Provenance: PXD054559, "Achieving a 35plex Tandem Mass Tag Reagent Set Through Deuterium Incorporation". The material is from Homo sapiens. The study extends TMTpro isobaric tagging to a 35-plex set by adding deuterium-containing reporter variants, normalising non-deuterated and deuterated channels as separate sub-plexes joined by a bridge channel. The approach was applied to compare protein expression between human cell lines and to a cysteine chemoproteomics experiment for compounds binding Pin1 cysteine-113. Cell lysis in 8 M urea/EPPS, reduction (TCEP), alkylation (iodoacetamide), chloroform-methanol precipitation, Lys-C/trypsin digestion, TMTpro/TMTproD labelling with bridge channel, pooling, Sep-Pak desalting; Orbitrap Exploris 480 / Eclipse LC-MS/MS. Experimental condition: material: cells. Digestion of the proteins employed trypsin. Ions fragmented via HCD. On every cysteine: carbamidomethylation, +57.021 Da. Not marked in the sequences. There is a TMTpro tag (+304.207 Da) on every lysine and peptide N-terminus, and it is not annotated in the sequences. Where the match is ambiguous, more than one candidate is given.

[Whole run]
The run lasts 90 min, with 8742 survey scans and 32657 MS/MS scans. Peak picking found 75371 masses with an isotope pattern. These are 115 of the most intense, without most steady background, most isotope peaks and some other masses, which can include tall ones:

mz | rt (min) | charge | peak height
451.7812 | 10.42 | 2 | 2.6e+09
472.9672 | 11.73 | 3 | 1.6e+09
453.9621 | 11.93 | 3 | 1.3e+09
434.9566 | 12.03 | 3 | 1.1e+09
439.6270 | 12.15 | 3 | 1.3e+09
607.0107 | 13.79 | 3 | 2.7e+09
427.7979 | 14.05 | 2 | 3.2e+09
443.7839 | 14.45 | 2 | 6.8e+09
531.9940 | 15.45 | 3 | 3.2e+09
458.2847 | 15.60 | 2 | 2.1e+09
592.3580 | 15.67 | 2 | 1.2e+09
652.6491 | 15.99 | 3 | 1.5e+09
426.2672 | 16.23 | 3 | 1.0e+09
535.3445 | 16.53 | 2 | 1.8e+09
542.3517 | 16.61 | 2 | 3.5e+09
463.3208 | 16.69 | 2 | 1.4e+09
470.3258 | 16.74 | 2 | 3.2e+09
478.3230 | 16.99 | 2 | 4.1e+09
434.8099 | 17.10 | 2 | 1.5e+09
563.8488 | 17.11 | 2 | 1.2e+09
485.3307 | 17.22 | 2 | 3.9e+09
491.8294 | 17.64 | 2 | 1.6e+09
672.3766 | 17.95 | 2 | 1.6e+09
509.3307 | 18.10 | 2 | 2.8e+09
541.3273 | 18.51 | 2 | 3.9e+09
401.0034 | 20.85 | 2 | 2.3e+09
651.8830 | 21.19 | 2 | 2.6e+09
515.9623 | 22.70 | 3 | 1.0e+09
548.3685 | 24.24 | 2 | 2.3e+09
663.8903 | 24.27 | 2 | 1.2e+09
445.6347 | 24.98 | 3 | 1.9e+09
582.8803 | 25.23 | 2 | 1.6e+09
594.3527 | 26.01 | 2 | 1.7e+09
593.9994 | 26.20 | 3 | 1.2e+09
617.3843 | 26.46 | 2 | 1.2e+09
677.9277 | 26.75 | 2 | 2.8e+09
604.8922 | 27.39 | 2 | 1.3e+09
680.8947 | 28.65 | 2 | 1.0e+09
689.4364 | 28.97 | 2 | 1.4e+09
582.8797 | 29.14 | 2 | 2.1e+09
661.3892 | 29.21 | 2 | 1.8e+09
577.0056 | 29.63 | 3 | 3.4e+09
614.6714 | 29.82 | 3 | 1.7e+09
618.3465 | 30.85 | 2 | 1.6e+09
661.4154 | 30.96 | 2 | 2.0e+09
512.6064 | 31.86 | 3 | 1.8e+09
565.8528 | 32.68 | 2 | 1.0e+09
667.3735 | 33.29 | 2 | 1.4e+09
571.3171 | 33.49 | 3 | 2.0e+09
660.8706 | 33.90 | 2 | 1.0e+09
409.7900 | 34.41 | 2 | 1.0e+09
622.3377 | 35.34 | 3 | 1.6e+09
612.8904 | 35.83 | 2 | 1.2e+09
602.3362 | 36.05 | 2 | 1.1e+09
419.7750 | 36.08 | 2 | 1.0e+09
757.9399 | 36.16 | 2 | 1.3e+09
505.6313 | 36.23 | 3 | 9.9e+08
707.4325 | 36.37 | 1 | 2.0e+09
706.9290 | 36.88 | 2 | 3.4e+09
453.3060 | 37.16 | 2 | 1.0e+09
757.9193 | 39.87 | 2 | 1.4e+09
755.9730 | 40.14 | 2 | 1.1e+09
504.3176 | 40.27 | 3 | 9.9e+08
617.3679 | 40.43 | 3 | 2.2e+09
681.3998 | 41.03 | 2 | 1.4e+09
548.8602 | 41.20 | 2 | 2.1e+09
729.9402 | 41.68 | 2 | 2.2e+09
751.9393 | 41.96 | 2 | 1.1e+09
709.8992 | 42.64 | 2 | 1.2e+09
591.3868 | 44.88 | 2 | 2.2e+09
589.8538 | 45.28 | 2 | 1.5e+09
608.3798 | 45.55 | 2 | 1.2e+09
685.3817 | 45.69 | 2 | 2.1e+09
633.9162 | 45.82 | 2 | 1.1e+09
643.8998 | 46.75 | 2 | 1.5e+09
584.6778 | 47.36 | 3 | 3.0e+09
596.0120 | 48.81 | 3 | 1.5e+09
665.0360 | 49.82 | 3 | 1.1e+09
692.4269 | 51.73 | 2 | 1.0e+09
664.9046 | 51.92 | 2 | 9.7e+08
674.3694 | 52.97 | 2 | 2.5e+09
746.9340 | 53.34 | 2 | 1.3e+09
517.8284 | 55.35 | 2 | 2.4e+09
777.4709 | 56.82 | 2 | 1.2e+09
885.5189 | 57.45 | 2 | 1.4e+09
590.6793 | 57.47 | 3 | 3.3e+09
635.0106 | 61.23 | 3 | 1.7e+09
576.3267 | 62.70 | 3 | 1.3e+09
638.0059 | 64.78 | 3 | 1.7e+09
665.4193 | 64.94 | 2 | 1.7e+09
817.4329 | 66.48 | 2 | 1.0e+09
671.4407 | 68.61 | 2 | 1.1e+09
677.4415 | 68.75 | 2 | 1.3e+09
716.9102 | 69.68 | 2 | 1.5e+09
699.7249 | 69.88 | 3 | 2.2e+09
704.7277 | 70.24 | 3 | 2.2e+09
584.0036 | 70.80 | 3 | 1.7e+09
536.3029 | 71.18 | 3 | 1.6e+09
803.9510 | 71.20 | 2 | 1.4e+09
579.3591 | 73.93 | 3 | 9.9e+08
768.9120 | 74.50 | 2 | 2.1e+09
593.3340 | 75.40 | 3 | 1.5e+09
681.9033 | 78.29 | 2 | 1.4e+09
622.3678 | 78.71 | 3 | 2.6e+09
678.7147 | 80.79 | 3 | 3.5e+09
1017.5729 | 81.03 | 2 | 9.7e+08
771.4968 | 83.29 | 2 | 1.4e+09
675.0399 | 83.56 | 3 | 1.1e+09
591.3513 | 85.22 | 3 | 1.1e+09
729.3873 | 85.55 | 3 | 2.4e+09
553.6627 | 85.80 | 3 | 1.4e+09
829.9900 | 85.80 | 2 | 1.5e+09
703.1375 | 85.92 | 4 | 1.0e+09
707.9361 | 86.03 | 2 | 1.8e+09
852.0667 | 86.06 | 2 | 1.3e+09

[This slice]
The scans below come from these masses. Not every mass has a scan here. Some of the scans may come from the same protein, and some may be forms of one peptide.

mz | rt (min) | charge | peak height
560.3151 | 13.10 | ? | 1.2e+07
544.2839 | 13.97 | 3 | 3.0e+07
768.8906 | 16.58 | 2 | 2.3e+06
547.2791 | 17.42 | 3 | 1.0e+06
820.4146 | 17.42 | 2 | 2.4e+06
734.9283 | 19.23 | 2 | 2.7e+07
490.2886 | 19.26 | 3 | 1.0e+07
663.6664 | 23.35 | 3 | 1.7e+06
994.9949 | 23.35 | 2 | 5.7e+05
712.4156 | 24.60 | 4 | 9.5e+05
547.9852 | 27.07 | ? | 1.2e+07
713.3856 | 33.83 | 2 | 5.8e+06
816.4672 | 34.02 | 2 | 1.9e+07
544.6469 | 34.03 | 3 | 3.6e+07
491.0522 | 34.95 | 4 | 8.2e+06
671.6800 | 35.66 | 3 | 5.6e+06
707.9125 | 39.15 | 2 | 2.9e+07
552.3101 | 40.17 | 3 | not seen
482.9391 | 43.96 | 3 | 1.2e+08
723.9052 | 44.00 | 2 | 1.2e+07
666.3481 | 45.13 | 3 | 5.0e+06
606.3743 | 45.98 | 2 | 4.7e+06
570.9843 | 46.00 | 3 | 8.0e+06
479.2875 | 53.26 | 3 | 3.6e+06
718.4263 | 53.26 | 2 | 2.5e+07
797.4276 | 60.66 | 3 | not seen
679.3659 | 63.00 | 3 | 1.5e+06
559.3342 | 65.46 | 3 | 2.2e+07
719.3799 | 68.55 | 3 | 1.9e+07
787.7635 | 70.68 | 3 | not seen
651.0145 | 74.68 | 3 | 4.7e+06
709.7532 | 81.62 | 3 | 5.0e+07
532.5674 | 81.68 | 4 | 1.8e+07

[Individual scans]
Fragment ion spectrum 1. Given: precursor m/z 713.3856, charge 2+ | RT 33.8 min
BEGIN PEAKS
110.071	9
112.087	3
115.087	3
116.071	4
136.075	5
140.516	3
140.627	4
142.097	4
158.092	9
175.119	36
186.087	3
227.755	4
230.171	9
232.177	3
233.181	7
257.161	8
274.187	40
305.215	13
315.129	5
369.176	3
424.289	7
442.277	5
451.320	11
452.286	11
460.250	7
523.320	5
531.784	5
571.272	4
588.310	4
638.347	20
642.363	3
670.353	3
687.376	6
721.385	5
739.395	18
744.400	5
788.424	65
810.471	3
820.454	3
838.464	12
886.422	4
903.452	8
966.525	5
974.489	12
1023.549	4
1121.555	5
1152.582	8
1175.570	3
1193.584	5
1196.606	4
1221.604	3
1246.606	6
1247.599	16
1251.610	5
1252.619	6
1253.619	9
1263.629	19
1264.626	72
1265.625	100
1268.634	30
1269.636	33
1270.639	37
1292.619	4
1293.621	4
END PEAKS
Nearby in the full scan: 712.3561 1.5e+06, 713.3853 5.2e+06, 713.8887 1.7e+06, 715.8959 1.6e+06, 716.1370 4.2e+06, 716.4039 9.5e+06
Labelled peaks: y1+ (175.119) | y2+ (274.187) | y4+ (460.250) | y5+ (588.310) | y6+ (687.376) | y7+ (788.424) | y8+ (903.452) | y9+ (974.489) | b1+ (452.286) | b2+ (523.320) | b3+ (638.347) | b4+ (739.395) | b5+ (838.464) | b6+ (966.525) | b7+ (1023.549) | b8+ (1152.582) | y1-NH3+ (158.092) | y2-NH3+ (257.161) | y6-NH3+ (670.353) | y8-NH3+ (886.422) | b4-H2O+ (721.385) | b5-H2O+ (820.454) | a1+ (424.289) | a5+ (810.471) | int QGE (315.129) | R-NH3 immonium (112.087) | cleaved tag (305.215)
Peptide: FADTVQGEVR
P(correct): 0.99
Protein: Ketimine reductase mu-crystallin (CRYM, Q14894)

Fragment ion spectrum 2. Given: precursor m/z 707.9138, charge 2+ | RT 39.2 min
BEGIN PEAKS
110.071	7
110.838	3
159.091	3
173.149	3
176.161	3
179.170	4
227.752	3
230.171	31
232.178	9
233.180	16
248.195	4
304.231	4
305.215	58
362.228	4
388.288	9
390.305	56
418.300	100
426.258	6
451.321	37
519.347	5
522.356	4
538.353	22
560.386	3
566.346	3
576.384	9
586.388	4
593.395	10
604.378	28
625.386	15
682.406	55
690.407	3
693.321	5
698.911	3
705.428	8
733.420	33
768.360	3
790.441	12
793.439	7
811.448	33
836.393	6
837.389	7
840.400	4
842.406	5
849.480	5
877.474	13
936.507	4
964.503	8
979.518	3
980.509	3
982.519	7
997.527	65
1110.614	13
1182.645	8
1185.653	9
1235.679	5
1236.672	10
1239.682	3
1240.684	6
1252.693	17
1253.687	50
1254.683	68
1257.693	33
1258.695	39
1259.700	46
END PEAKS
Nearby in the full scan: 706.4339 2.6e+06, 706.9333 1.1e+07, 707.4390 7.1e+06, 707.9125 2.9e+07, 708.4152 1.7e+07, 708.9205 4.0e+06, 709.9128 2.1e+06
Labelled peaks: y1+ (451.321) | y2+ (538.353) | y3+ (625.386) | y4+ (682.406) | y5+ (811.448) | y6+ (997.527) | b1+ (418.300) | b2+ (604.378) | b3+ (733.420) | b4+ (790.441) | b5+ (877.474) | b6+ (964.503) | y5-H2O+ (793.439) | y6-H2O+ (979.518) | y6-NH3+ (980.509) | a1+ (390.305) | a2+ (576.384) | a3+ (705.428) | a5+ (849.480) | a6+ (936.507) | precursor-H2O++ (698.911) | W immonium (159.091) | cleaved tag (305.215)
Peptide: IWEGSSK
P(correct): 0.99
Protein: Protein kinase C delta type (PRKCD, Q05655)

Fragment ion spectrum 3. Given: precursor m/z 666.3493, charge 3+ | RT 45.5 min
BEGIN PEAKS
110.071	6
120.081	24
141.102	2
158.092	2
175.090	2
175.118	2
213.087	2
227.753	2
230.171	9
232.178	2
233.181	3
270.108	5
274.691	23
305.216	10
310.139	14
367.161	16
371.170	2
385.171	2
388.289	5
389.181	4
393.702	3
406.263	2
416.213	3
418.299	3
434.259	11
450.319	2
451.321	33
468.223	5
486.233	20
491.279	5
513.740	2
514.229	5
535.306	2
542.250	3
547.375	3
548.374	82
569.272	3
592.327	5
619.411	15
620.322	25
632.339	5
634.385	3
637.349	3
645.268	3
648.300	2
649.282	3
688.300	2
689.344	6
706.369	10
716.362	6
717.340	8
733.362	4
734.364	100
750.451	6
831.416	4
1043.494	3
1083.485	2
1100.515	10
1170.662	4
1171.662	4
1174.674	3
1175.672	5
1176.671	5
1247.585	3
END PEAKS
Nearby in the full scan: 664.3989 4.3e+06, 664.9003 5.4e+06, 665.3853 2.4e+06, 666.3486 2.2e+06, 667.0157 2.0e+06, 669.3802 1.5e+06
Labelled peaks: y1+ (451.321) | y2+ (548.374) | y2++ (274.691) | y3+ (619.411) | y4+ (750.451) | y9++ (632.339) | b1+ (434.259) | b2+ (491.279) | b3+ (620.322) | b4+ (734.364) | b5+ (831.416) | b7+ (1043.494) | b8+ (1100.515) | b9+ (1247.585) | b4-NH3+ (717.340) | b8-NH3+ (1083.485) | a1+ (406.263) | a3+ (592.327) | a4+ (706.369) | int PD (213.087) | int PDG (270.108) | int PPD (310.139) | int PPDG (367.161) | int PPDGF (514.229) | int PPDGFM (645.268) | F immonium (120.081) | cleaved tag (305.216)
Peptide: EGENPPDGFMAPK
P(correct): 0.99
Protein: Bifunctional 3'-phosphoadenosine 5'-phosphosulfate synthase 2 (PAPSS2, O95340)

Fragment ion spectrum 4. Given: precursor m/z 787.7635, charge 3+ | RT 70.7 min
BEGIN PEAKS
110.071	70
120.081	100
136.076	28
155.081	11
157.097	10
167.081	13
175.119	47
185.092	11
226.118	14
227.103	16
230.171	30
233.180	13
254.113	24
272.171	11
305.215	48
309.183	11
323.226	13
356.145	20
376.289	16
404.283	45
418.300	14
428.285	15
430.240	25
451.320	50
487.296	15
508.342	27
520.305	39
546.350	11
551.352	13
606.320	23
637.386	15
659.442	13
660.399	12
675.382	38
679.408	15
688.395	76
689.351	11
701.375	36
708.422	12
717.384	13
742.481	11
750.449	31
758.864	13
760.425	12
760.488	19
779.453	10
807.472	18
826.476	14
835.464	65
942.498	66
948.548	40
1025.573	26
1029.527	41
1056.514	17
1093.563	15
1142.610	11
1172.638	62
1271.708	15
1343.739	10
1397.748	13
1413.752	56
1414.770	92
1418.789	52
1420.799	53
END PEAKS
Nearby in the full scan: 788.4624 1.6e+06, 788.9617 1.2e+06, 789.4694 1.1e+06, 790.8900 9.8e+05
Labelled peaks: y1+ (175.119) | y4+ (430.240) | y7+ (717.384) | y9+ (942.498) | y10+ (1029.527) | y11+ (1142.610) | b3+ (520.305) | b5+ (688.395) | b6+ (835.464) | b7+ (948.548) | y12-H2O++ (606.320) | a5+ (660.399) | a6+ (807.472) | F immonium (120.081) | cleaved tag (305.215)
Peptide: GGTPAFLPSSLSPQSSLPASR
P(correct): 0.99
Protein: PDZ and LIM domain protein 2 (PDLIM2, Q96JY6)

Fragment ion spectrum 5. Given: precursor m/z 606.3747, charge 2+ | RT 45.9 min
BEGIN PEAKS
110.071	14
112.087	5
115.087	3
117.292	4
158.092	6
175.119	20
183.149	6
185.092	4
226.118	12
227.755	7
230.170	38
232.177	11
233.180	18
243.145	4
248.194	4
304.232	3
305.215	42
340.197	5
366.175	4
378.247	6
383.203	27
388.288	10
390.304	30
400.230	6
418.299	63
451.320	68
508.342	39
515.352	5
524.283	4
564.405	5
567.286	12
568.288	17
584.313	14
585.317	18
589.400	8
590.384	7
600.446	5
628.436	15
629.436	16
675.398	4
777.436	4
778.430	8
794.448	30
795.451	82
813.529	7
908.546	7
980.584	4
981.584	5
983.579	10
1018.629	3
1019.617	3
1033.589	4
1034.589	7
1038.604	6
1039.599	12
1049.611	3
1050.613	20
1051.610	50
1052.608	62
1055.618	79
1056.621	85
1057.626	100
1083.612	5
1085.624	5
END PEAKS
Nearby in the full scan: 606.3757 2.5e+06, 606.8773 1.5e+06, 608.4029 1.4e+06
Labelled peaks: y1+ (175.119) | y3+ (400.230) | y5+ (584.313) | y7+ (794.448) | b1+ (418.299) | b2+ (515.352) | b3+ (628.436) | y1-NH3+ (158.092) | y3-NH3+ (383.203) | y5-NH3+ (567.286) | y6-H2O++ (340.197) | b7-H2O+ (1019.617) | a1+ (390.304) | a3+ (600.446) | R-NH3 immonium (112.087) | cleaved tag (305.215)
Peptide: LPIPSPQR
P(correct): 0.95
Protein: Protein HIRA (HIRA, P54198)

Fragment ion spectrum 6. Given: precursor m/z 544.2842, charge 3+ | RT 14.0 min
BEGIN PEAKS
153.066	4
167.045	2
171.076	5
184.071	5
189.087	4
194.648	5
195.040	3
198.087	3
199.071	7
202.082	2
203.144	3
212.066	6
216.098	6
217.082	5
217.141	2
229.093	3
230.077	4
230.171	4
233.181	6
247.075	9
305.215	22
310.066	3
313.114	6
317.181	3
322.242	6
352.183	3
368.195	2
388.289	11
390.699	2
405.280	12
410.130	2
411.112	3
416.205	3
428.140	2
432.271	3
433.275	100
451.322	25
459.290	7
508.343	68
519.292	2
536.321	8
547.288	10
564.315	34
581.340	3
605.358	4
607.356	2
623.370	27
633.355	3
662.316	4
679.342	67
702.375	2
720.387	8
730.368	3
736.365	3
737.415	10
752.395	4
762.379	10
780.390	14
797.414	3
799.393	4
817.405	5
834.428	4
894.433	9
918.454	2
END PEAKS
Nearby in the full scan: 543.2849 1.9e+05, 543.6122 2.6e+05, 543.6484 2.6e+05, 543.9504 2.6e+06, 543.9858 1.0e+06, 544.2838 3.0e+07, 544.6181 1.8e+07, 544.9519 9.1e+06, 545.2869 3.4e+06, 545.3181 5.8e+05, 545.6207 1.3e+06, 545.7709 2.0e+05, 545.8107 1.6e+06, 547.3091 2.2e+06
Labelled peaks: y1+ (451.322) | y2+ (508.343) | y3+ (623.370) | y4+ (737.415) | b1+ (433.275) | b2+ (564.315) | b3+ (679.342) | b4+ (780.390) | b5+ (894.433) | y3-H2O+ (605.358) | y4-NH3+ (720.387) | y5-NH3+ (834.428) | b2-NH3+ (547.288) | b3-NH3+ (662.316) | b4-H2O+ (762.379) | a1+ (405.280) | a2+ (536.321) | a4+ (752.395) | int DT-CO (189.087) | int TN-H2O (198.087) | int DT-H2O (199.071) | int ND-CO (202.082) | int TN (216.098) | int DT (217.082) | int NN (229.093) | int ND (230.077) | int MD (247.075) | cleaved tag (305.215)
Peptide: QMDTNNDGK
P(correct): 0.99
Protein: Hippocalcin-like protein 1 (HPCAL1, P37235) (or a close relative)

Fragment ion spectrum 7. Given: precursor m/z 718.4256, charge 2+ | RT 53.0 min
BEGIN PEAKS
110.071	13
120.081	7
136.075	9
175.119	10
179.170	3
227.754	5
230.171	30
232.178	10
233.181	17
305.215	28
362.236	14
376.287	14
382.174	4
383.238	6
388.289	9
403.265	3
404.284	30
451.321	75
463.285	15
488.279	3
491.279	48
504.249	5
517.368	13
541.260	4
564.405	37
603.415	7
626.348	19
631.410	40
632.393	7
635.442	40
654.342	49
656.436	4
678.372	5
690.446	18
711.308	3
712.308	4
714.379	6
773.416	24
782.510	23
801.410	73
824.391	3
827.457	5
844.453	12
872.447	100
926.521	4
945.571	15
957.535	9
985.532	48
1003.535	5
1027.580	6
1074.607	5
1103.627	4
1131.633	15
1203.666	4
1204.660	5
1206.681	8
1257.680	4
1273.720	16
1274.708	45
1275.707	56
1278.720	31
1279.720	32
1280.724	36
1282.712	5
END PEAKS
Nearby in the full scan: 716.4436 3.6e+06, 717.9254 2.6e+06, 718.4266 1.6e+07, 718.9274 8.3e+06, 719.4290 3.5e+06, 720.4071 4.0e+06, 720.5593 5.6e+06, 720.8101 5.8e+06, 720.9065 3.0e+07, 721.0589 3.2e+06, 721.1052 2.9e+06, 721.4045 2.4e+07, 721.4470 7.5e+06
Labelled peaks: y1+ (451.321) | y2+ (564.405) | y3+ (635.442) | y4+ (782.510) | y5+ (945.571) | y6+ (1074.607) | b1+ (362.236) | b2+ (491.279) | b3+ (654.342) | b4+ (801.410) | b5+ (872.447) | b6+ (985.532) | a2+ (463.285) | a3+ (626.348) | a4+ (773.416) | a5+ (844.453) | a6+ (957.535) | int YFA (382.174) | F immonium (120.081) | Y immonium (136.075) | cleaved tag (305.215)
Peptide: GEYFAIK
P(correct): 0.99
Protein: Protein kinase C delta type (PRKCD, Q05655)

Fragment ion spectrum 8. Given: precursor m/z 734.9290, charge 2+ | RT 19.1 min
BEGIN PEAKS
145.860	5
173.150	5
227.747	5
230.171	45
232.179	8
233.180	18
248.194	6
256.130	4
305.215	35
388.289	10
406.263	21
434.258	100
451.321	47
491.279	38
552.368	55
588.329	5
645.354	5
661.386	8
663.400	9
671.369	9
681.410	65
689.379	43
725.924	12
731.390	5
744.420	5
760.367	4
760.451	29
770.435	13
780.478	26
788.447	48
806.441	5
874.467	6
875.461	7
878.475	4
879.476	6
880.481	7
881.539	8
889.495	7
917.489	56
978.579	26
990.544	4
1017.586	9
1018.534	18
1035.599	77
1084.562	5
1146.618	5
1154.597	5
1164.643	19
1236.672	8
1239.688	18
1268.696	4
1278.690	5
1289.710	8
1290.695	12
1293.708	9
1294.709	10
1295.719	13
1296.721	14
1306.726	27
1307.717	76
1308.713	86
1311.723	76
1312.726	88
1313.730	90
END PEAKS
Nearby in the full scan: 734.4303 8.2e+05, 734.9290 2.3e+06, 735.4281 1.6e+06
Labelled peaks: y1+ (451.321) | y2+ (552.368) | y3+ (681.410) | y4+ (780.478) | y6+ (978.579) | y7+ (1035.599) | b1+ (434.258) | b2+ (491.279) | b3+ (588.329) | b4+ (689.379) | b5+ (788.447) | b6+ (917.489) | b7+ (1018.534) | y3-H2O+ (663.400) | y7-H2O+ (1017.586) | b4-H2O+ (671.369) | b5-H2O+ (770.435) | a1+ (406.263) | a4+ (661.386) | a5+ (760.451) | a6+ (889.495) | a7+ (990.544) | precursor-H2O++ (725.924) | int GPT (256.130) | cleaved tag (305.215)
Peptide: EGPTVETK
P(correct): 0.99
Protein: Uncharacterized protein KIAA1143 (KIAA1143, Q96AT1)

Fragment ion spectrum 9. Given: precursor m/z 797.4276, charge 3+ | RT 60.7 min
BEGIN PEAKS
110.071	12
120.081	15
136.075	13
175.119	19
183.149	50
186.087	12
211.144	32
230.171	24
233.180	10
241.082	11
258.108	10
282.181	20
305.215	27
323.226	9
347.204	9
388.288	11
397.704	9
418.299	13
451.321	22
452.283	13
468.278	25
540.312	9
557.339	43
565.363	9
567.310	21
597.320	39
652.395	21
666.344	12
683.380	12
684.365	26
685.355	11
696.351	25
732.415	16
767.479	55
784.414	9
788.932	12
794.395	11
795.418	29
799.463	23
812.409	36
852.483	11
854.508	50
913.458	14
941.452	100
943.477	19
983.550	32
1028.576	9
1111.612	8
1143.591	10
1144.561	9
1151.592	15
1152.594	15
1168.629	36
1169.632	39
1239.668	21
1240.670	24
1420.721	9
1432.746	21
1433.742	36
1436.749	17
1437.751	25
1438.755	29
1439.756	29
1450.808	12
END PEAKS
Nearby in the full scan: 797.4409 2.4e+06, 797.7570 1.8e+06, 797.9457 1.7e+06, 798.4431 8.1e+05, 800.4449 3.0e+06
Labelled peaks: y1+ (175.119) | y3+ (347.204) | y5+ (557.339) | y7+ (767.479) | y8+ (854.508) | y9+ (983.550) | y10+ (1111.612) | y11+ (1168.629) | y12+ (1239.668) | b1+ (468.278) | b2+ (597.320) | b4+ (812.409) | b5+ (941.452) | b7+ (1151.592) | y5-NH3+ (540.312) | b3-H2O+ (666.344) | b4-H2O+ (794.395) | a4+ (784.414) | a5+ (913.458) | int PL-CO (183.149) | int GQ (186.087) | int PL (211.144) | int QE (258.108) | int PLA (282.181) | Y immonium (136.075) | cleaved tag (305.215) | b7+ M+1 (1152.594) | y11+ M+1 (1169.632) | y12+ M+1 (1240.670)
Peptide: YESQEPLAGQESPLPLATR
P(correct): 0.90
Protein: 182 kDa tankyrase-1-binding protein (TNKS1BP1, Q9C0C2)

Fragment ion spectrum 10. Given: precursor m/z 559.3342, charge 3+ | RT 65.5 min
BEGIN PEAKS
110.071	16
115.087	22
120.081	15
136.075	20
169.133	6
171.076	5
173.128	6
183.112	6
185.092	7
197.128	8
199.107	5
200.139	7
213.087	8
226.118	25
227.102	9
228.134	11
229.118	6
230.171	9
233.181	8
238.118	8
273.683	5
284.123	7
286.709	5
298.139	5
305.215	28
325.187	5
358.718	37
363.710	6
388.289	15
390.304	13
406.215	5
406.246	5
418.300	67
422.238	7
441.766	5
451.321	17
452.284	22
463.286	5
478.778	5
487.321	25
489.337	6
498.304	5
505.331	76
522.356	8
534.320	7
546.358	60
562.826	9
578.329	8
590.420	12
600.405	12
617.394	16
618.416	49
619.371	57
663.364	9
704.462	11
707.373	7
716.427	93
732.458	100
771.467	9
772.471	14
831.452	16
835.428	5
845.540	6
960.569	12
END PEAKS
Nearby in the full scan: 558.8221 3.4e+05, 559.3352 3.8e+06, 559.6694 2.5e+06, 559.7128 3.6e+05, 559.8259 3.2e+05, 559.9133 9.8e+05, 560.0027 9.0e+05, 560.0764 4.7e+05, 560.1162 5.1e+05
Labelled peaks: y1+ (451.321) | y2+ (522.356) | y3+ (619.371) | y4+ (716.427) | y4++ (358.718) | y5+ (831.452) | b1+ (418.300) | b2+ (505.331) | b3+ (618.416) | b4+ (732.458) | b5+ (845.540) | b6+ (960.569) | b2-H2O+ (487.321) | b3-H2O+ (600.405) | a1+ (390.304) | a3+ (590.420) | a4+ (704.462) | int DP-CO (185.092) | int LN-CO (200.139) | int DP (213.087) | int LN (228.134) | int ID (229.118) | cleaved tag (305.215)
Peptide: LSLNIDPD(-h2o)AK
P(correct): 0.90
Protein: Endoplasmin (HSP90B1, P14625)

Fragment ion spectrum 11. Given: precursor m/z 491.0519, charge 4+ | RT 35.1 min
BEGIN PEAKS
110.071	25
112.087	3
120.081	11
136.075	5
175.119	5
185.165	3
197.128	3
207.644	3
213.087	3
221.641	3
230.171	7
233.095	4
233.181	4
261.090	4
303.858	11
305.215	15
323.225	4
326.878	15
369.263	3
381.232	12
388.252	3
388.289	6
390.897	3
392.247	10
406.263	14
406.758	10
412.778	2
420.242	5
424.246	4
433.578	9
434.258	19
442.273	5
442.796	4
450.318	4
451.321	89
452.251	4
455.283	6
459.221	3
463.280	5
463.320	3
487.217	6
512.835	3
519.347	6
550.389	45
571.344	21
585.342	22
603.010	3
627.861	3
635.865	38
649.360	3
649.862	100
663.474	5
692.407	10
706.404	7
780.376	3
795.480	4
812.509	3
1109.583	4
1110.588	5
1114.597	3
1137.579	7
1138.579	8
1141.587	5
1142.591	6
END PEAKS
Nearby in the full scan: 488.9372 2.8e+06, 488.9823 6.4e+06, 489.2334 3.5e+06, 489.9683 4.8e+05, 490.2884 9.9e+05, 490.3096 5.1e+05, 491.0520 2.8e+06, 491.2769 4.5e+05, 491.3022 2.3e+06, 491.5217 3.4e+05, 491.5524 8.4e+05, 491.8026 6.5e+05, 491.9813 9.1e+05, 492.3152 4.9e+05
Labelled peaks: y1+ (451.321) | y2+ (550.389) | y3+ (663.474) | b1+ (406.263) | b2+ (519.347) | b4+ (812.509) | b4++ (406.758) | b5++ (455.283) | b5+++ (303.858) | b7++ (585.342) | b8++ (649.862) | b8+++ (433.578) | b9++ (706.404) | y4-NH3++ (388.252) | b4-NH3+ (795.480) | int PPYE (487.217) | H immonium (110.071) | R-NH3 immonium (112.087) | Y immonium (136.075) | cleaved tag (305.215)
Peptide: TIHRPPYEIVK
P(correct): 0.99
Protein: Myotubularin-related protein 12 (MTMR12, Q9C0I1)

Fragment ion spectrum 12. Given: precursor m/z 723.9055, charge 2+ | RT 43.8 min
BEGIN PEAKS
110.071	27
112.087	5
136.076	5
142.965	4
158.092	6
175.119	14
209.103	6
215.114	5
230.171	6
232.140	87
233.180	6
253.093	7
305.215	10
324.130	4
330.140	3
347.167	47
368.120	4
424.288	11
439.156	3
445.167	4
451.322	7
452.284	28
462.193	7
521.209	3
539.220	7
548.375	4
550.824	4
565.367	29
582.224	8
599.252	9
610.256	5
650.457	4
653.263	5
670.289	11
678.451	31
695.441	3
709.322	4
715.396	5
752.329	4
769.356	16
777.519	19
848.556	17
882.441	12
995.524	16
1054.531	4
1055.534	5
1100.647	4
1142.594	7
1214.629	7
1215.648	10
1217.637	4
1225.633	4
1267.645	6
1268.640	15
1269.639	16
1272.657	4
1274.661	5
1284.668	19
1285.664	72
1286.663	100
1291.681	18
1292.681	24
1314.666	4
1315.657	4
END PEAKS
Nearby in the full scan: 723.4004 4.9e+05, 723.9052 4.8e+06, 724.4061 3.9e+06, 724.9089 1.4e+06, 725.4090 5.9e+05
Labelled peaks: y1+ (175.119) | y2+ (232.140) | y3+ (347.167) | y4+ (462.193) | y5+ (599.252) | y6+ (670.289) | y7+ (769.356) | y8+ (882.441) | y9+ (995.524) | b1+ (452.284) | b2+ (565.367) | b3+ (678.451) | b4+ (777.519) | b5+ (848.556) | b7+ (1100.647) | b7++ (550.824) | y1-NH3+ (158.092) | y2-NH3+ (215.114) | y3-NH3+ (330.140) | y4-NH3+ (445.167) | y5-NH3+ (582.224) | y6-NH3+ (653.263) | y7-NH3+ (752.329) | a1+ (424.288) | a3+ (650.457) | precursor-NH3++ (715.396) | int AH (209.103) | int HD (253.093) | int AHD (324.130) | int HDD (368.120) | int AHDD (439.156) | H immonium (110.071) | R-NH3 immonium (112.087) | cleaved tag (305.215)
Peptide: FLIVAHDDGR
P(correct): 0.99
Protein: Fascin (FSCN1, Q16658)

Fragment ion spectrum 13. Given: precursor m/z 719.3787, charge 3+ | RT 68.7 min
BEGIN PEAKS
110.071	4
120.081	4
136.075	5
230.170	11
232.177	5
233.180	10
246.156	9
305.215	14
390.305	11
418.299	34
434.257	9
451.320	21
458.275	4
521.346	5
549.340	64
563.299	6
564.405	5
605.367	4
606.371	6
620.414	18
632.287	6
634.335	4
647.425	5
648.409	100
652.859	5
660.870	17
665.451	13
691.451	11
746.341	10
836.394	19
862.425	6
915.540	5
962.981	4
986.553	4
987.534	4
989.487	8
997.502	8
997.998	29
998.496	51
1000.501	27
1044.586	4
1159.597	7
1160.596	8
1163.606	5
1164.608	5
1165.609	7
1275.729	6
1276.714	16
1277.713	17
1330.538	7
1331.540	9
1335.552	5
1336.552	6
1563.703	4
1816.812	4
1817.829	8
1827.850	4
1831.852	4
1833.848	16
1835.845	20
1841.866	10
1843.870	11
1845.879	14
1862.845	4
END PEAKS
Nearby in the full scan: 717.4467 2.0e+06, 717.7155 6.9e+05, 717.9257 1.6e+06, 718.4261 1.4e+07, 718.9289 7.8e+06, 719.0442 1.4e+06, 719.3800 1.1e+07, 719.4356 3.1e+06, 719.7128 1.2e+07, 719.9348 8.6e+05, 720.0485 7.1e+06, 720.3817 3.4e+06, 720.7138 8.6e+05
Labelled peaks: y1+ (451.320) | y2+ (564.405) | y3+ (665.451) | y5+ (915.540) | y5++ (458.275) | y6+ (1044.586) | y8++ (660.870) | b1+ (434.257) | b2+ (563.299) | b3+ (634.335) | b5+ (836.394) | Y immonium (136.075) | cleaved tag (305.215)
Peptide: EEASDYLELDTIK with a sodium ion in place of a proton (+21.982 Da) (unlocalised)
P(correct): 0.40
Protein: Endoplasmin (HSP90B1, P14625), if the peptide is right

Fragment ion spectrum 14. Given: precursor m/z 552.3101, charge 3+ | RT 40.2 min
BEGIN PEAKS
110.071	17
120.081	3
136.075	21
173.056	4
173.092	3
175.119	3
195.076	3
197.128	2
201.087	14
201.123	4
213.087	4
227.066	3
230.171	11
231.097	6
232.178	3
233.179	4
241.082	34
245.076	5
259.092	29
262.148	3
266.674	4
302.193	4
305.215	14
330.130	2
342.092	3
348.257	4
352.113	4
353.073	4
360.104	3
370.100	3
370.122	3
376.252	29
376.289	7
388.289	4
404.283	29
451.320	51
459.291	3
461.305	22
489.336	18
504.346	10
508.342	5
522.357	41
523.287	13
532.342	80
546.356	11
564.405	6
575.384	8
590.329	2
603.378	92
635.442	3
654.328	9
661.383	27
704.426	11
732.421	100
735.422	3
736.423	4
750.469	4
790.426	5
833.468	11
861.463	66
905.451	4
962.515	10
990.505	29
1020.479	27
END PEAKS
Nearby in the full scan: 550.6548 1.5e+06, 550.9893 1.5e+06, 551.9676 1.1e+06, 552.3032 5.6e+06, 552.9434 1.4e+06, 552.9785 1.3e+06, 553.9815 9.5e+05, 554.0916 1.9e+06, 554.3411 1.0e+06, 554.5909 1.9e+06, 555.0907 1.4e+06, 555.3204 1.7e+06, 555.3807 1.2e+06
Labelled peaks: y1+ (451.320) | y2+ (522.357) | y3+ (635.442) | y4+ (750.469) | b1+ (376.252) | b2+ (489.336) | b3+ (546.356) | b4+ (661.383) | b5+ (790.426) | b6+ (905.451) | b7+ (1020.479) | y2-H2O+ (504.346) | a1+ (348.257) | int DED-H2O (342.092) | int DED (360.104) | cleaved tag (305.215)
Peptide: ALGDEDDLAK
P(correct): 0.99
Protein: Myotubularin-related protein 12 (MTMR12, Q9C0I1)

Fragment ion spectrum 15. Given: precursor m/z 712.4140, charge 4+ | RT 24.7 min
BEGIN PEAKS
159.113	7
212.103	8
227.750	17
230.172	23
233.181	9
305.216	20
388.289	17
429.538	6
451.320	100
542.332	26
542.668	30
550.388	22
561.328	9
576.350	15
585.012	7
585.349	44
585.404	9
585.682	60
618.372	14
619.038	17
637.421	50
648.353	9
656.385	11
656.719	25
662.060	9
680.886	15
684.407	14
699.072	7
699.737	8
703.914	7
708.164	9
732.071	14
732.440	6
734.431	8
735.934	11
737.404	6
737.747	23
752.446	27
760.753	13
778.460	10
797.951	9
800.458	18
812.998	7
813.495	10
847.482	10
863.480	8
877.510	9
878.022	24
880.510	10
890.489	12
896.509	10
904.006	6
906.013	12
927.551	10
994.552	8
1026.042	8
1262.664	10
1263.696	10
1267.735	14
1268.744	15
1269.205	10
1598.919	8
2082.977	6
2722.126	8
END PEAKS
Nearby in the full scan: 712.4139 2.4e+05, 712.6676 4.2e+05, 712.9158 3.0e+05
Labelled peaks: y1+ (451.320) | y2+ (550.388) | y3+ (637.421) | y4+ (752.446) | y5+ (880.510) | y6+ (994.552) | b6++ (812.998) | b6+++ (542.332) | b7++ (877.510) | b7+++ (585.349) | b8+++ (618.372) | b9+++ (656.385) | b10+++ (699.072) | b11+++ (737.404) | y4-H2O+ (734.431) | y5-NH3+ (863.480) | precursor-NH3++++ (708.164) | cleaved tag (305.216) | b6+++ M+1 (542.668) | b7+++ M+1 (585.682) | b9+++ M+1 (656.719) | b6++ M+1 (813.495)
Peptide: KKPNEDEVNQDSVK
P(correct): 0.99
Protein: Uncharacterized protein KIAA1143 (KIAA1143, Q96AT1)

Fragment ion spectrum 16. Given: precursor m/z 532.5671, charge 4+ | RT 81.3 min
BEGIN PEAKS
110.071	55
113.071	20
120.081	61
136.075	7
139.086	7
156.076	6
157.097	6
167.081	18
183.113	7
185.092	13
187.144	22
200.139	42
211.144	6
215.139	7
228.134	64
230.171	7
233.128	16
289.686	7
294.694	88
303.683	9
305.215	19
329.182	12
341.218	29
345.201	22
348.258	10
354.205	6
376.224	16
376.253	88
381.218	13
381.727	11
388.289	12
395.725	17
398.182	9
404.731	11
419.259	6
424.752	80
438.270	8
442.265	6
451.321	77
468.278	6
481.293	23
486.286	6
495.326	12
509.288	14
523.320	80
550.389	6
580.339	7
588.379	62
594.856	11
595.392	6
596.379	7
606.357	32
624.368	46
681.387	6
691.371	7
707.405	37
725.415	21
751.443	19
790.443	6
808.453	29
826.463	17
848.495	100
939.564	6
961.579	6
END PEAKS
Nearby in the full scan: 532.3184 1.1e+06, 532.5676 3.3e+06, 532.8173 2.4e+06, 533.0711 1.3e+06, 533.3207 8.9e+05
Labelled peaks: y1+ (451.321) | y2+ (588.379) | y2++ (294.694) | y3+ (751.443) | y3++ (376.224) | y4+ (848.495) | y4++ (424.752) | y5+ (961.579) | y5++ (481.293) | y7++ (594.856) | b1+ (376.253) | b2+ (523.320) | b3+ (624.368) | b4+ (725.415) | b5+ (826.463) | b3-H2O+ (606.357) | b4-H2O+ (707.405) | b5-H2O+ (808.453) | a1+ (348.258) | a2+ (495.326) | a3+ (596.379) | int TL-CO (187.144) | int LN-CO (200.139) | int LP (211.144) | int TL (215.139) | int LN (228.134) | int TLN (329.182) | int LNL (341.218) | int PYH (398.182) | int NLLP (438.270) | int TLNL (442.265) | H immonium (110.071) | F immonium (120.081) | Y immonium (136.075) | cleaved tag (305.215)
Peptide: AFTTTLNLLPYHK
P(correct): 0.99
Protein: Nardilysin (NRDC, O43847)

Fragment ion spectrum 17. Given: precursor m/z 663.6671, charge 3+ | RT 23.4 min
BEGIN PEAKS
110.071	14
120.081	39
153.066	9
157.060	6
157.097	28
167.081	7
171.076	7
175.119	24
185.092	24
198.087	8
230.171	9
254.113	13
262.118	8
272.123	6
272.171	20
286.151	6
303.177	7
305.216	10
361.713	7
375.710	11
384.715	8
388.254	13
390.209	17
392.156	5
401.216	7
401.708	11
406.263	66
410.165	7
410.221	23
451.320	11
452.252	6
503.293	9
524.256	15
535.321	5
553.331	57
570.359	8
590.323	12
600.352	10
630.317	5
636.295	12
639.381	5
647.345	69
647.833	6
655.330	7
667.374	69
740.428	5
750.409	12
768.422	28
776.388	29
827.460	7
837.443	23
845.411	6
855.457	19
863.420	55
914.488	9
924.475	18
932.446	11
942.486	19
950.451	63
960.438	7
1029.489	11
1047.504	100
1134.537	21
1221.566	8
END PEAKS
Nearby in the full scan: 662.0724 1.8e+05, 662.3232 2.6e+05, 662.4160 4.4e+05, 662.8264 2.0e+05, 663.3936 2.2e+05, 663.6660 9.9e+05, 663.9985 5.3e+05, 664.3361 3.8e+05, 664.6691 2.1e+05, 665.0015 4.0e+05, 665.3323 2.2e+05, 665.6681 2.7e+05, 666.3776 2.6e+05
Labelled peaks: y1+ (175.119) | y2+ (303.177) | y3+ (390.209) | y4+ (503.293) | y5+ (590.323) | y6+ (647.345) | y7+ (776.388) | y8+ (863.420) | y9+ (950.451) | y10+ (1047.504) | y10++ (524.256) | y11+ (1134.537) | y12+ (1221.566) | b1+ (406.263) | b2+ (553.331) | b3+ (667.374) | b4+ (768.422) | b5+ (855.457) | b6+ (942.486) | y2-NH3+ (286.151) | y6-NH3+ (630.317) | y8-H2O+ (845.411) | y9-H2O+ (932.446) | y10-H2O+ (1029.489) | b2-H2O+ (535.321) | b4-H2O+ (750.409) | b5-H2O+ (837.443) | b6-H2O+ (924.475) | a3+ (639.381) | a4+ (740.428) | a5+ (827.460) | a6+ (914.488) | int SP-CO (157.097) | int SP-H2O (167.081) | int SP (185.092) | int SSP-H2O (254.113) | int FN (262.118) | int SSP (272.123) | F immonium (120.081) | cleaved tag (305.216)
Peptide: TFNTSSPSSEGSLSQR
P(correct): 0.99
Protein: RAF proto-oncogene serine/threonine-protein kinase (RAF1, P04049)

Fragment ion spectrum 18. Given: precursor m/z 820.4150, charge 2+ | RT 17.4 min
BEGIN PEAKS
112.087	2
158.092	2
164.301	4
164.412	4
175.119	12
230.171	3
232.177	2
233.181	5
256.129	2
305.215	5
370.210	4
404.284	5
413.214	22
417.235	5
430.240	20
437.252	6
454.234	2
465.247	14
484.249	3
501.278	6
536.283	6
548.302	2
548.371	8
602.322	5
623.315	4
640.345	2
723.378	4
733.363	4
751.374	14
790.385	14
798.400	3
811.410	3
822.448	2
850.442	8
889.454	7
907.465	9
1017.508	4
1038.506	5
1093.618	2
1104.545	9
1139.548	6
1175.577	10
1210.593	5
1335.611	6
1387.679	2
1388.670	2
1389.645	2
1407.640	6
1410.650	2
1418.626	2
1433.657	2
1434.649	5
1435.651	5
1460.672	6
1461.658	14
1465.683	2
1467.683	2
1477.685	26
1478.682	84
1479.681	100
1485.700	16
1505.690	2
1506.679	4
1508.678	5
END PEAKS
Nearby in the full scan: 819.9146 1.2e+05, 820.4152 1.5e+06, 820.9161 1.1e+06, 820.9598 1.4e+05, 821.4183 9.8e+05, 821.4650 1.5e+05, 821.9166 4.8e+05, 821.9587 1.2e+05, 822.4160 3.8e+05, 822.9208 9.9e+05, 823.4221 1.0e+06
Labelled peaks: y1+ (175.119) | y4+ (430.240) | y5+ (501.278) | y6+ (602.322) | y7+ (733.363) | y8+ (790.385) | y9+ (889.454) | y10+ (1017.508) | y11+ (1104.545) | y12+ (1175.577) | b1+ (465.247) | b2+ (536.283) | b3+ (623.315) | b4+ (751.374) | b5+ (850.442) | b6+ (907.465) | b7+ (1038.506) | b8+ (1139.548) | b9+ (1210.593) | b12+ (1465.683) | y1-NH3+ (158.092) | y4-NH3+ (413.214) | y5-NH3+ (484.249) | a1+ (437.252) | a4+ (723.378) | a5+ (822.448) | precursor-H2O++ (811.410) | int PGT (256.129) | R-NH3 immonium (112.087) | cleaved tag (305.215)
Peptide: CASQVGMTAPGTR
P(correct): 0.99
Protein: Calponin-2 (CNN2, Q99439)

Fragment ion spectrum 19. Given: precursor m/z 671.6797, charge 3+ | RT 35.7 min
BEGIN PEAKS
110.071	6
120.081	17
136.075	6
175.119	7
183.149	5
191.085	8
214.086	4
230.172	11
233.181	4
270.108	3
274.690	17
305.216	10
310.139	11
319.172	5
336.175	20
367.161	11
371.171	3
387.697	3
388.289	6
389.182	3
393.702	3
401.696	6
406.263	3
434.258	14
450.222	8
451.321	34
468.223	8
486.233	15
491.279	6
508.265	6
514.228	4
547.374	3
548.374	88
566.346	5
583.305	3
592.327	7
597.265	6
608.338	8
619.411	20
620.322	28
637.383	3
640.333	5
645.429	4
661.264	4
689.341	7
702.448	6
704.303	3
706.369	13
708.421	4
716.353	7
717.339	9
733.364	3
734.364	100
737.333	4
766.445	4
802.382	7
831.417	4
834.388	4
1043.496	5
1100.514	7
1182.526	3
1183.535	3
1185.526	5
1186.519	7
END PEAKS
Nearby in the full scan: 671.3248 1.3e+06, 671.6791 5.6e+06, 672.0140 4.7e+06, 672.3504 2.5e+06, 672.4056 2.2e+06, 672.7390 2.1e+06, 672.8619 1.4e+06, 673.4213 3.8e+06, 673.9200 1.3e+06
Relative to scan 3, the neutral mass is about 15.99 Da heavier. The peaks in common include scan 3's b4+, b5+, b7+, b8+, y1+, y2+, y2++ and y3+. Shifted by that mass, divided by the ion's charge: that scan's y4+ to 766.445, y9++ to 640.333.
Labelled peaks: y1+ (451.321) | y2+ (548.374) | y2++ (274.690) | y3+ (619.411) | y4+ (766.445) | y9++ (640.333) | b1+ (434.258) | b2+ (491.279) | b3+ (620.322) | b4+ (734.364) | b5+ (831.417) | b7+ (1043.496) | b8+ (1100.514) | y4-CH4SO+ (702.448) | y9-CH4SO++ (608.338) | b4-H2O+ (716.353) | b4-NH3+ (717.339) | a1+ (406.263) | a3+ (592.327) | a4+ (706.369) | int PDG (270.108) | int PPD (310.139) | int PPDG (367.161) | int PPDGF (514.228) | int PPDGFM(ox) (661.264) | F immonium (120.081) | cleaved tag (305.216)
Peptide: EGENPPDGFM(ox)APK
P(correct): 0.99
Protein: Bifunctional 3'-phosphoadenosine 5'-phosphosulfate synthase 2 (PAPSS2, O95340)

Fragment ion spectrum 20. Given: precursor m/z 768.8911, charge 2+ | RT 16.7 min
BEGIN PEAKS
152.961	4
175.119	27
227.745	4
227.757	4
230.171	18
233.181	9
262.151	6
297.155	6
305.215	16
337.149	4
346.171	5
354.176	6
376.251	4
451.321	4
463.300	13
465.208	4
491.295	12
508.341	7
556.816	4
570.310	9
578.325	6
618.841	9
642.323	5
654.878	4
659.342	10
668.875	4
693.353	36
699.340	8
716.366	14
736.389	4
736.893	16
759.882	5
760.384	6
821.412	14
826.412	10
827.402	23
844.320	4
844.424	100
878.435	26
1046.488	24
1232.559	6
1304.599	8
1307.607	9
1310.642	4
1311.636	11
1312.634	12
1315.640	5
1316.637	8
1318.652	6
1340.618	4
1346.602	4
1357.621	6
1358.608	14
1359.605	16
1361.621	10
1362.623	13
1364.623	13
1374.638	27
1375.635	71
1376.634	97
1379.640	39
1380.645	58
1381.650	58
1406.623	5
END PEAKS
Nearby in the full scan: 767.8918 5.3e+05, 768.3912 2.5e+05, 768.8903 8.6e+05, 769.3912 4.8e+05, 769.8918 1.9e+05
Labelled peaks: y1+ (175.119) | y2+ (262.151) | y6+ (659.342) | y7+ (716.366) | y8+ (844.424) | y10+ (1046.488) | b1+ (491.295) | b2+ (578.325) | b3+ (693.353) | b4+ (821.412) | b5+ (878.435) | y3-NH3+ (346.171) | y6-NH3+ (642.323) | y7-NH3+ (699.340) | y8-H2O+ (826.412) | y8-NH3+ (827.402) | a1+ (463.300) | precursor-H2O++ (759.882) | precursor-NH3++ (760.384) | int PAQ (297.155) | int QGPA (354.176) | cleaved tag (305.215)
Peptide: WSDQGPAQTSR
P(correct): 0.99
Protein: 182 kDa tankyrase-1-binding protein (TNKS1BP1, Q9C0C2)

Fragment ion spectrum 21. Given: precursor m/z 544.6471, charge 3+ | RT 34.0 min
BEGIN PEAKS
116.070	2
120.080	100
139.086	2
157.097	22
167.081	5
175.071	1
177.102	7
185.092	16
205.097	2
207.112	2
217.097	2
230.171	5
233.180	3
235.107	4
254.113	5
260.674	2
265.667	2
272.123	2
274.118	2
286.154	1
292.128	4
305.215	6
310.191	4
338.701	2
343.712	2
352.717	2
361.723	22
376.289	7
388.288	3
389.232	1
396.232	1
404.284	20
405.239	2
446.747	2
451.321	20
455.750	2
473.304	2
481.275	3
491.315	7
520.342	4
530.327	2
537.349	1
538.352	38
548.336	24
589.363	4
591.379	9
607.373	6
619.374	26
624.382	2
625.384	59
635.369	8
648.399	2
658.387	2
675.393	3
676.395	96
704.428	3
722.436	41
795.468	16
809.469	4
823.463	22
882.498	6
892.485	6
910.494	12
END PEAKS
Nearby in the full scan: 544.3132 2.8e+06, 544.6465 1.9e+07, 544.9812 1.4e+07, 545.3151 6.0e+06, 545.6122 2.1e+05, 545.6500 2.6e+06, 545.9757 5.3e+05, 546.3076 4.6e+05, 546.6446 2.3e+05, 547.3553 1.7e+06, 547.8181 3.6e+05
Labelled peaks: y1+ (451.321) | y2+ (538.352) | y3+ (625.384) | y4+ (722.436) | y4++ (361.723) | y5+ (809.469) | y5++ (405.239) | b1+ (404.284) | b2+ (491.315) | b3+ (548.336) | b4+ (619.374) | b5+ (676.395) | b6+ (823.463) | b7+ (910.494) | y2-H2O++ (260.674) | y3-H2O+ (607.373) | y4-H2O+ (704.428) | y4-H2O++ (352.717) | y5-H2O++ (396.232) | b2-H2O+ (473.304) | b3-H2O+ (530.327) | b5-H2O+ (658.387) | b7-H2O+ (892.485) | a1+ (376.289) | a3+ (520.342) | a4+ (591.379) | a5+ (648.399) | a6+ (795.468) | a7+ (882.498) | int SP-CO (157.097) | int SP-H2O (167.081) | int SS (175.071) | int GF-CO (177.102) | int SP (185.092) | int GF (205.097) | int FS-CO (207.112) | int FS-H2O (217.097) | int FS (235.107) | int SPS-H2O (254.113) | int SPS (272.123) | int GFS-H2O (274.118) | int GFS (292.128) | F immonium (120.080) | cleaved tag (305.215)
Peptide: VSGAGFSPSSK
P(correct): 0.99
Protein: 182 kDa tankyrase-1-binding protein (TNKS1BP1, Q9C0C2)

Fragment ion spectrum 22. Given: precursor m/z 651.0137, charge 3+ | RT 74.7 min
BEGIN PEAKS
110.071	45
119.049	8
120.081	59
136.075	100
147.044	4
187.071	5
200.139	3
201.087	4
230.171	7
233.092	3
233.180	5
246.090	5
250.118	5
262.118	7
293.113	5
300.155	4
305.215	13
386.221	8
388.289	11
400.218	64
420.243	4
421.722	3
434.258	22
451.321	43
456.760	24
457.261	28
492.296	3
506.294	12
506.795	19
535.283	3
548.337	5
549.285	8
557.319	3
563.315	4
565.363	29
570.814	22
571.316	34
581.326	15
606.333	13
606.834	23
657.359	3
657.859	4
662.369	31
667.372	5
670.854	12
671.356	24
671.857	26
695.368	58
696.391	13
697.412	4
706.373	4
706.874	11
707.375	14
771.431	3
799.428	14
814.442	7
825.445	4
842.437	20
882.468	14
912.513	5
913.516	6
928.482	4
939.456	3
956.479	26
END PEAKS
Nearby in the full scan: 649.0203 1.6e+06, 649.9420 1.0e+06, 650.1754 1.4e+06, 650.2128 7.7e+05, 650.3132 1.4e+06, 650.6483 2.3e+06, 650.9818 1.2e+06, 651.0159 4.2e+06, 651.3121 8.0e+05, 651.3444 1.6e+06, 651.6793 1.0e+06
Labelled peaks: y1+ (451.321) | y2+ (565.363) | y4+ (825.445) | y5+ (882.468) | b1+ (434.258) | b2+ (581.326) | b3+ (695.368) | b4+ (842.437) | b5+ (956.479) | y2-NH3+ (548.337) | b2-H2O+ (563.315) | b5-NH3+ (939.456) | a3+ (667.372) | a4+ (814.442) | a5+ (928.482) | int LGE (300.155) | F immonium (120.081) | cleaved tag (305.215)
Peptide: EFNFNLGEMNK
P(correct): 0.99
Protein: Magnesium transporter NIPA1 (NIPA1, Q7RTP0)

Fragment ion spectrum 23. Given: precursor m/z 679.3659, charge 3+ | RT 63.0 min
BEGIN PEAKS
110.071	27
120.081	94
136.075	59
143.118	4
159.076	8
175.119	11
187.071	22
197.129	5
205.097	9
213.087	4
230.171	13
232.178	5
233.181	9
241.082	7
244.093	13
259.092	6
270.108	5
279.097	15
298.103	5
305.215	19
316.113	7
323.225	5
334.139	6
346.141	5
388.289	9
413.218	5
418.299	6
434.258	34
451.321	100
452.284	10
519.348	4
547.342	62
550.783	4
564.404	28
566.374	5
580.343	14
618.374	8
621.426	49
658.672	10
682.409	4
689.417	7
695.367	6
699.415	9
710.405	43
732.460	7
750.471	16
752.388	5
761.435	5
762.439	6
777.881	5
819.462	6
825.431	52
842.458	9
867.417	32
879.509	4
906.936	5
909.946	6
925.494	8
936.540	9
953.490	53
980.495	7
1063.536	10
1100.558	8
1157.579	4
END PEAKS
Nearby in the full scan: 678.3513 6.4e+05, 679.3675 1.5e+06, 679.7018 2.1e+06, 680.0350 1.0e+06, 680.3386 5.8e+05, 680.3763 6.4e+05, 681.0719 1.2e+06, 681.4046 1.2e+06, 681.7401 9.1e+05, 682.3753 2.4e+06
Labelled peaks: y1+ (451.321) | y2+ (564.404) | y3+ (621.426) | y4+ (750.471) | y5+ (879.509) | y6+ (936.540) | b1+ (434.258) | b2+ (547.342) | b3+ (710.405) | b4+ (825.431) | b5+ (953.490) | b6+ (1100.558) | b7+ (1157.579) | y4-H2O+ (732.460) | a2+ (519.348) | a3+ (682.409) | a5+ (925.494) | int GE-CO (159.076) | int GE (187.071) | int FG (205.097) | int EE-H2O (241.082) | int DQ (244.093) | int EE (259.092) | int YD (279.097) | int GEE-H2O (298.103) | int GEE (316.113) | int FGE (334.139) | F immonium (120.081) | Y immonium (136.075) | cleaved tag (305.215)
Peptide: EIYDQFGEEGLK
P(correct): 0.99
Protein: DnaJ homolog subfamily B member 4 (DNAJB4, Q9UDY4)

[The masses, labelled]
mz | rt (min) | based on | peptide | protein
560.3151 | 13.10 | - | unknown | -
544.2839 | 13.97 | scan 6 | QMDTNNDGK | HPCAL1 (or a close relative)
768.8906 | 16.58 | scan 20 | WSDQGPAQTSR | TNKS1BP1
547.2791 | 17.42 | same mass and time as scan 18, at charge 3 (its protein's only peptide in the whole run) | CASQVGMTAPGTR | CNN2 (rests on one peptide)
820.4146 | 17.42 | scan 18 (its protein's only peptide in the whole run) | CASQVGMTAPGTR | CNN2 (rests on one peptide)
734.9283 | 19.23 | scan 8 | EGPTVETK | KIAA1143
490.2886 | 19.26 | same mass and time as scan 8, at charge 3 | EGPTVETK | KIAA1143
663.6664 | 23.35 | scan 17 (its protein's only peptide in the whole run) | TFNTSSPSSEGSLSQR | RAF1 (rests on one peptide)
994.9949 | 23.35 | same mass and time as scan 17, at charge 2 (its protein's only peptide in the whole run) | TFNTSSPSSEGSLSQR | RAF1 (rests on one peptide)
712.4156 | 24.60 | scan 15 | KKPNEDEVNQDSVK | KIAA1143
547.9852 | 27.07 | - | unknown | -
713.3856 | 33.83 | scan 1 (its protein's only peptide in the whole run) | FADTVQGEVR | CRYM (rests on one peptide)
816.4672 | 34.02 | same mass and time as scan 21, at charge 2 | VSGAGFSPSSK | TNKS1BP1
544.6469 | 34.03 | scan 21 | VSGAGFSPSSK | TNKS1BP1
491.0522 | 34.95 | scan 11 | TIHRPPYEIVK | MTMR12
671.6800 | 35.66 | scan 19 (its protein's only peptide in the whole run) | EGENPPDGFM(ox)APK | PAPSS2 (rests on one peptide)
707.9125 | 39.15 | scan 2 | IWEGSSK | PRKCD
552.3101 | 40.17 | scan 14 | ALGDEDDLAK | MTMR12
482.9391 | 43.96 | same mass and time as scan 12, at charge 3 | FLIVAHDDGR | FSCN1
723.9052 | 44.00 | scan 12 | FLIVAHDDGR | FSCN1
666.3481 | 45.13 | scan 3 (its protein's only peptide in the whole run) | EGENPPDGFMAPK | PAPSS2 (rests on one peptide)
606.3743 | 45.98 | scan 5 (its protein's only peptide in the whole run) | LPIPSPQR | HIRA (rests on one peptide)
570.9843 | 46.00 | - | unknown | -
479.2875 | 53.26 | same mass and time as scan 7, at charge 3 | GEYFAIK | PRKCD
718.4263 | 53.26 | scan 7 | GEYFAIK | PRKCD
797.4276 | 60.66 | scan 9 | YESQEPLAGQESPLPLATR | TNKS1BP1
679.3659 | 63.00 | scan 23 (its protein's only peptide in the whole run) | EIYDQFGEEGLK | DNAJB4 (rests on one peptide)
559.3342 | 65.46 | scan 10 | LSLNIDPD(-h2o)AK | HSP90B1
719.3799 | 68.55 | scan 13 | EEASDYLELDTIK, carrying a sodium ion in place of a proton (+21.982 Da) at an undetermined site (only a guess) | HSP90B1, if the peptide is right
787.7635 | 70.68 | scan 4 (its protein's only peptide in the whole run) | GGTPAFLPSSLSPQSSLPASR | PDLIM2 (rests on one peptide)
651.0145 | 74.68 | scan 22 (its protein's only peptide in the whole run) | EFNFNLGEMNK | NIPA1 (rests on one peptide)
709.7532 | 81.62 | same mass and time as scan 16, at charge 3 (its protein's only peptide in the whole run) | AFTTTLNLLPYHK | NRDC (rests on one peptide)
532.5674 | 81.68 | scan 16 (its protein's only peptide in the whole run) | AFTTTLNLLPYHK | NRDC (rests on one peptide)

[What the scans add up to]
- Scans 2 and 7: 2 peptides of Protein kinase C delta type (PRKCD, Q05655). These scans cover residues 337-343 and 372-378 of its 676 residues.
- Scans 8 and 15: 2 peptides of Uncharacterized protein KIAA1143 (KIAA1143, Q96AT1). These scans cover residues 29-36 and 119-132 of its 154 residues.
- Scans 9, 20 and 21: 3 peptides of 182 kDa tankyrase-1-binding protein (TNKS1BP1, Q9C0C2). These scans cover residues 590-608, 1132-1142 and 1532-1542 of its 1729 residues.
- Scans 11 and 14: 2 peptides of Myotubularin-related protein 12 (MTMR12, Q9C0I1). These scans cover residues 303-313 and 727-736 of its 747 residues.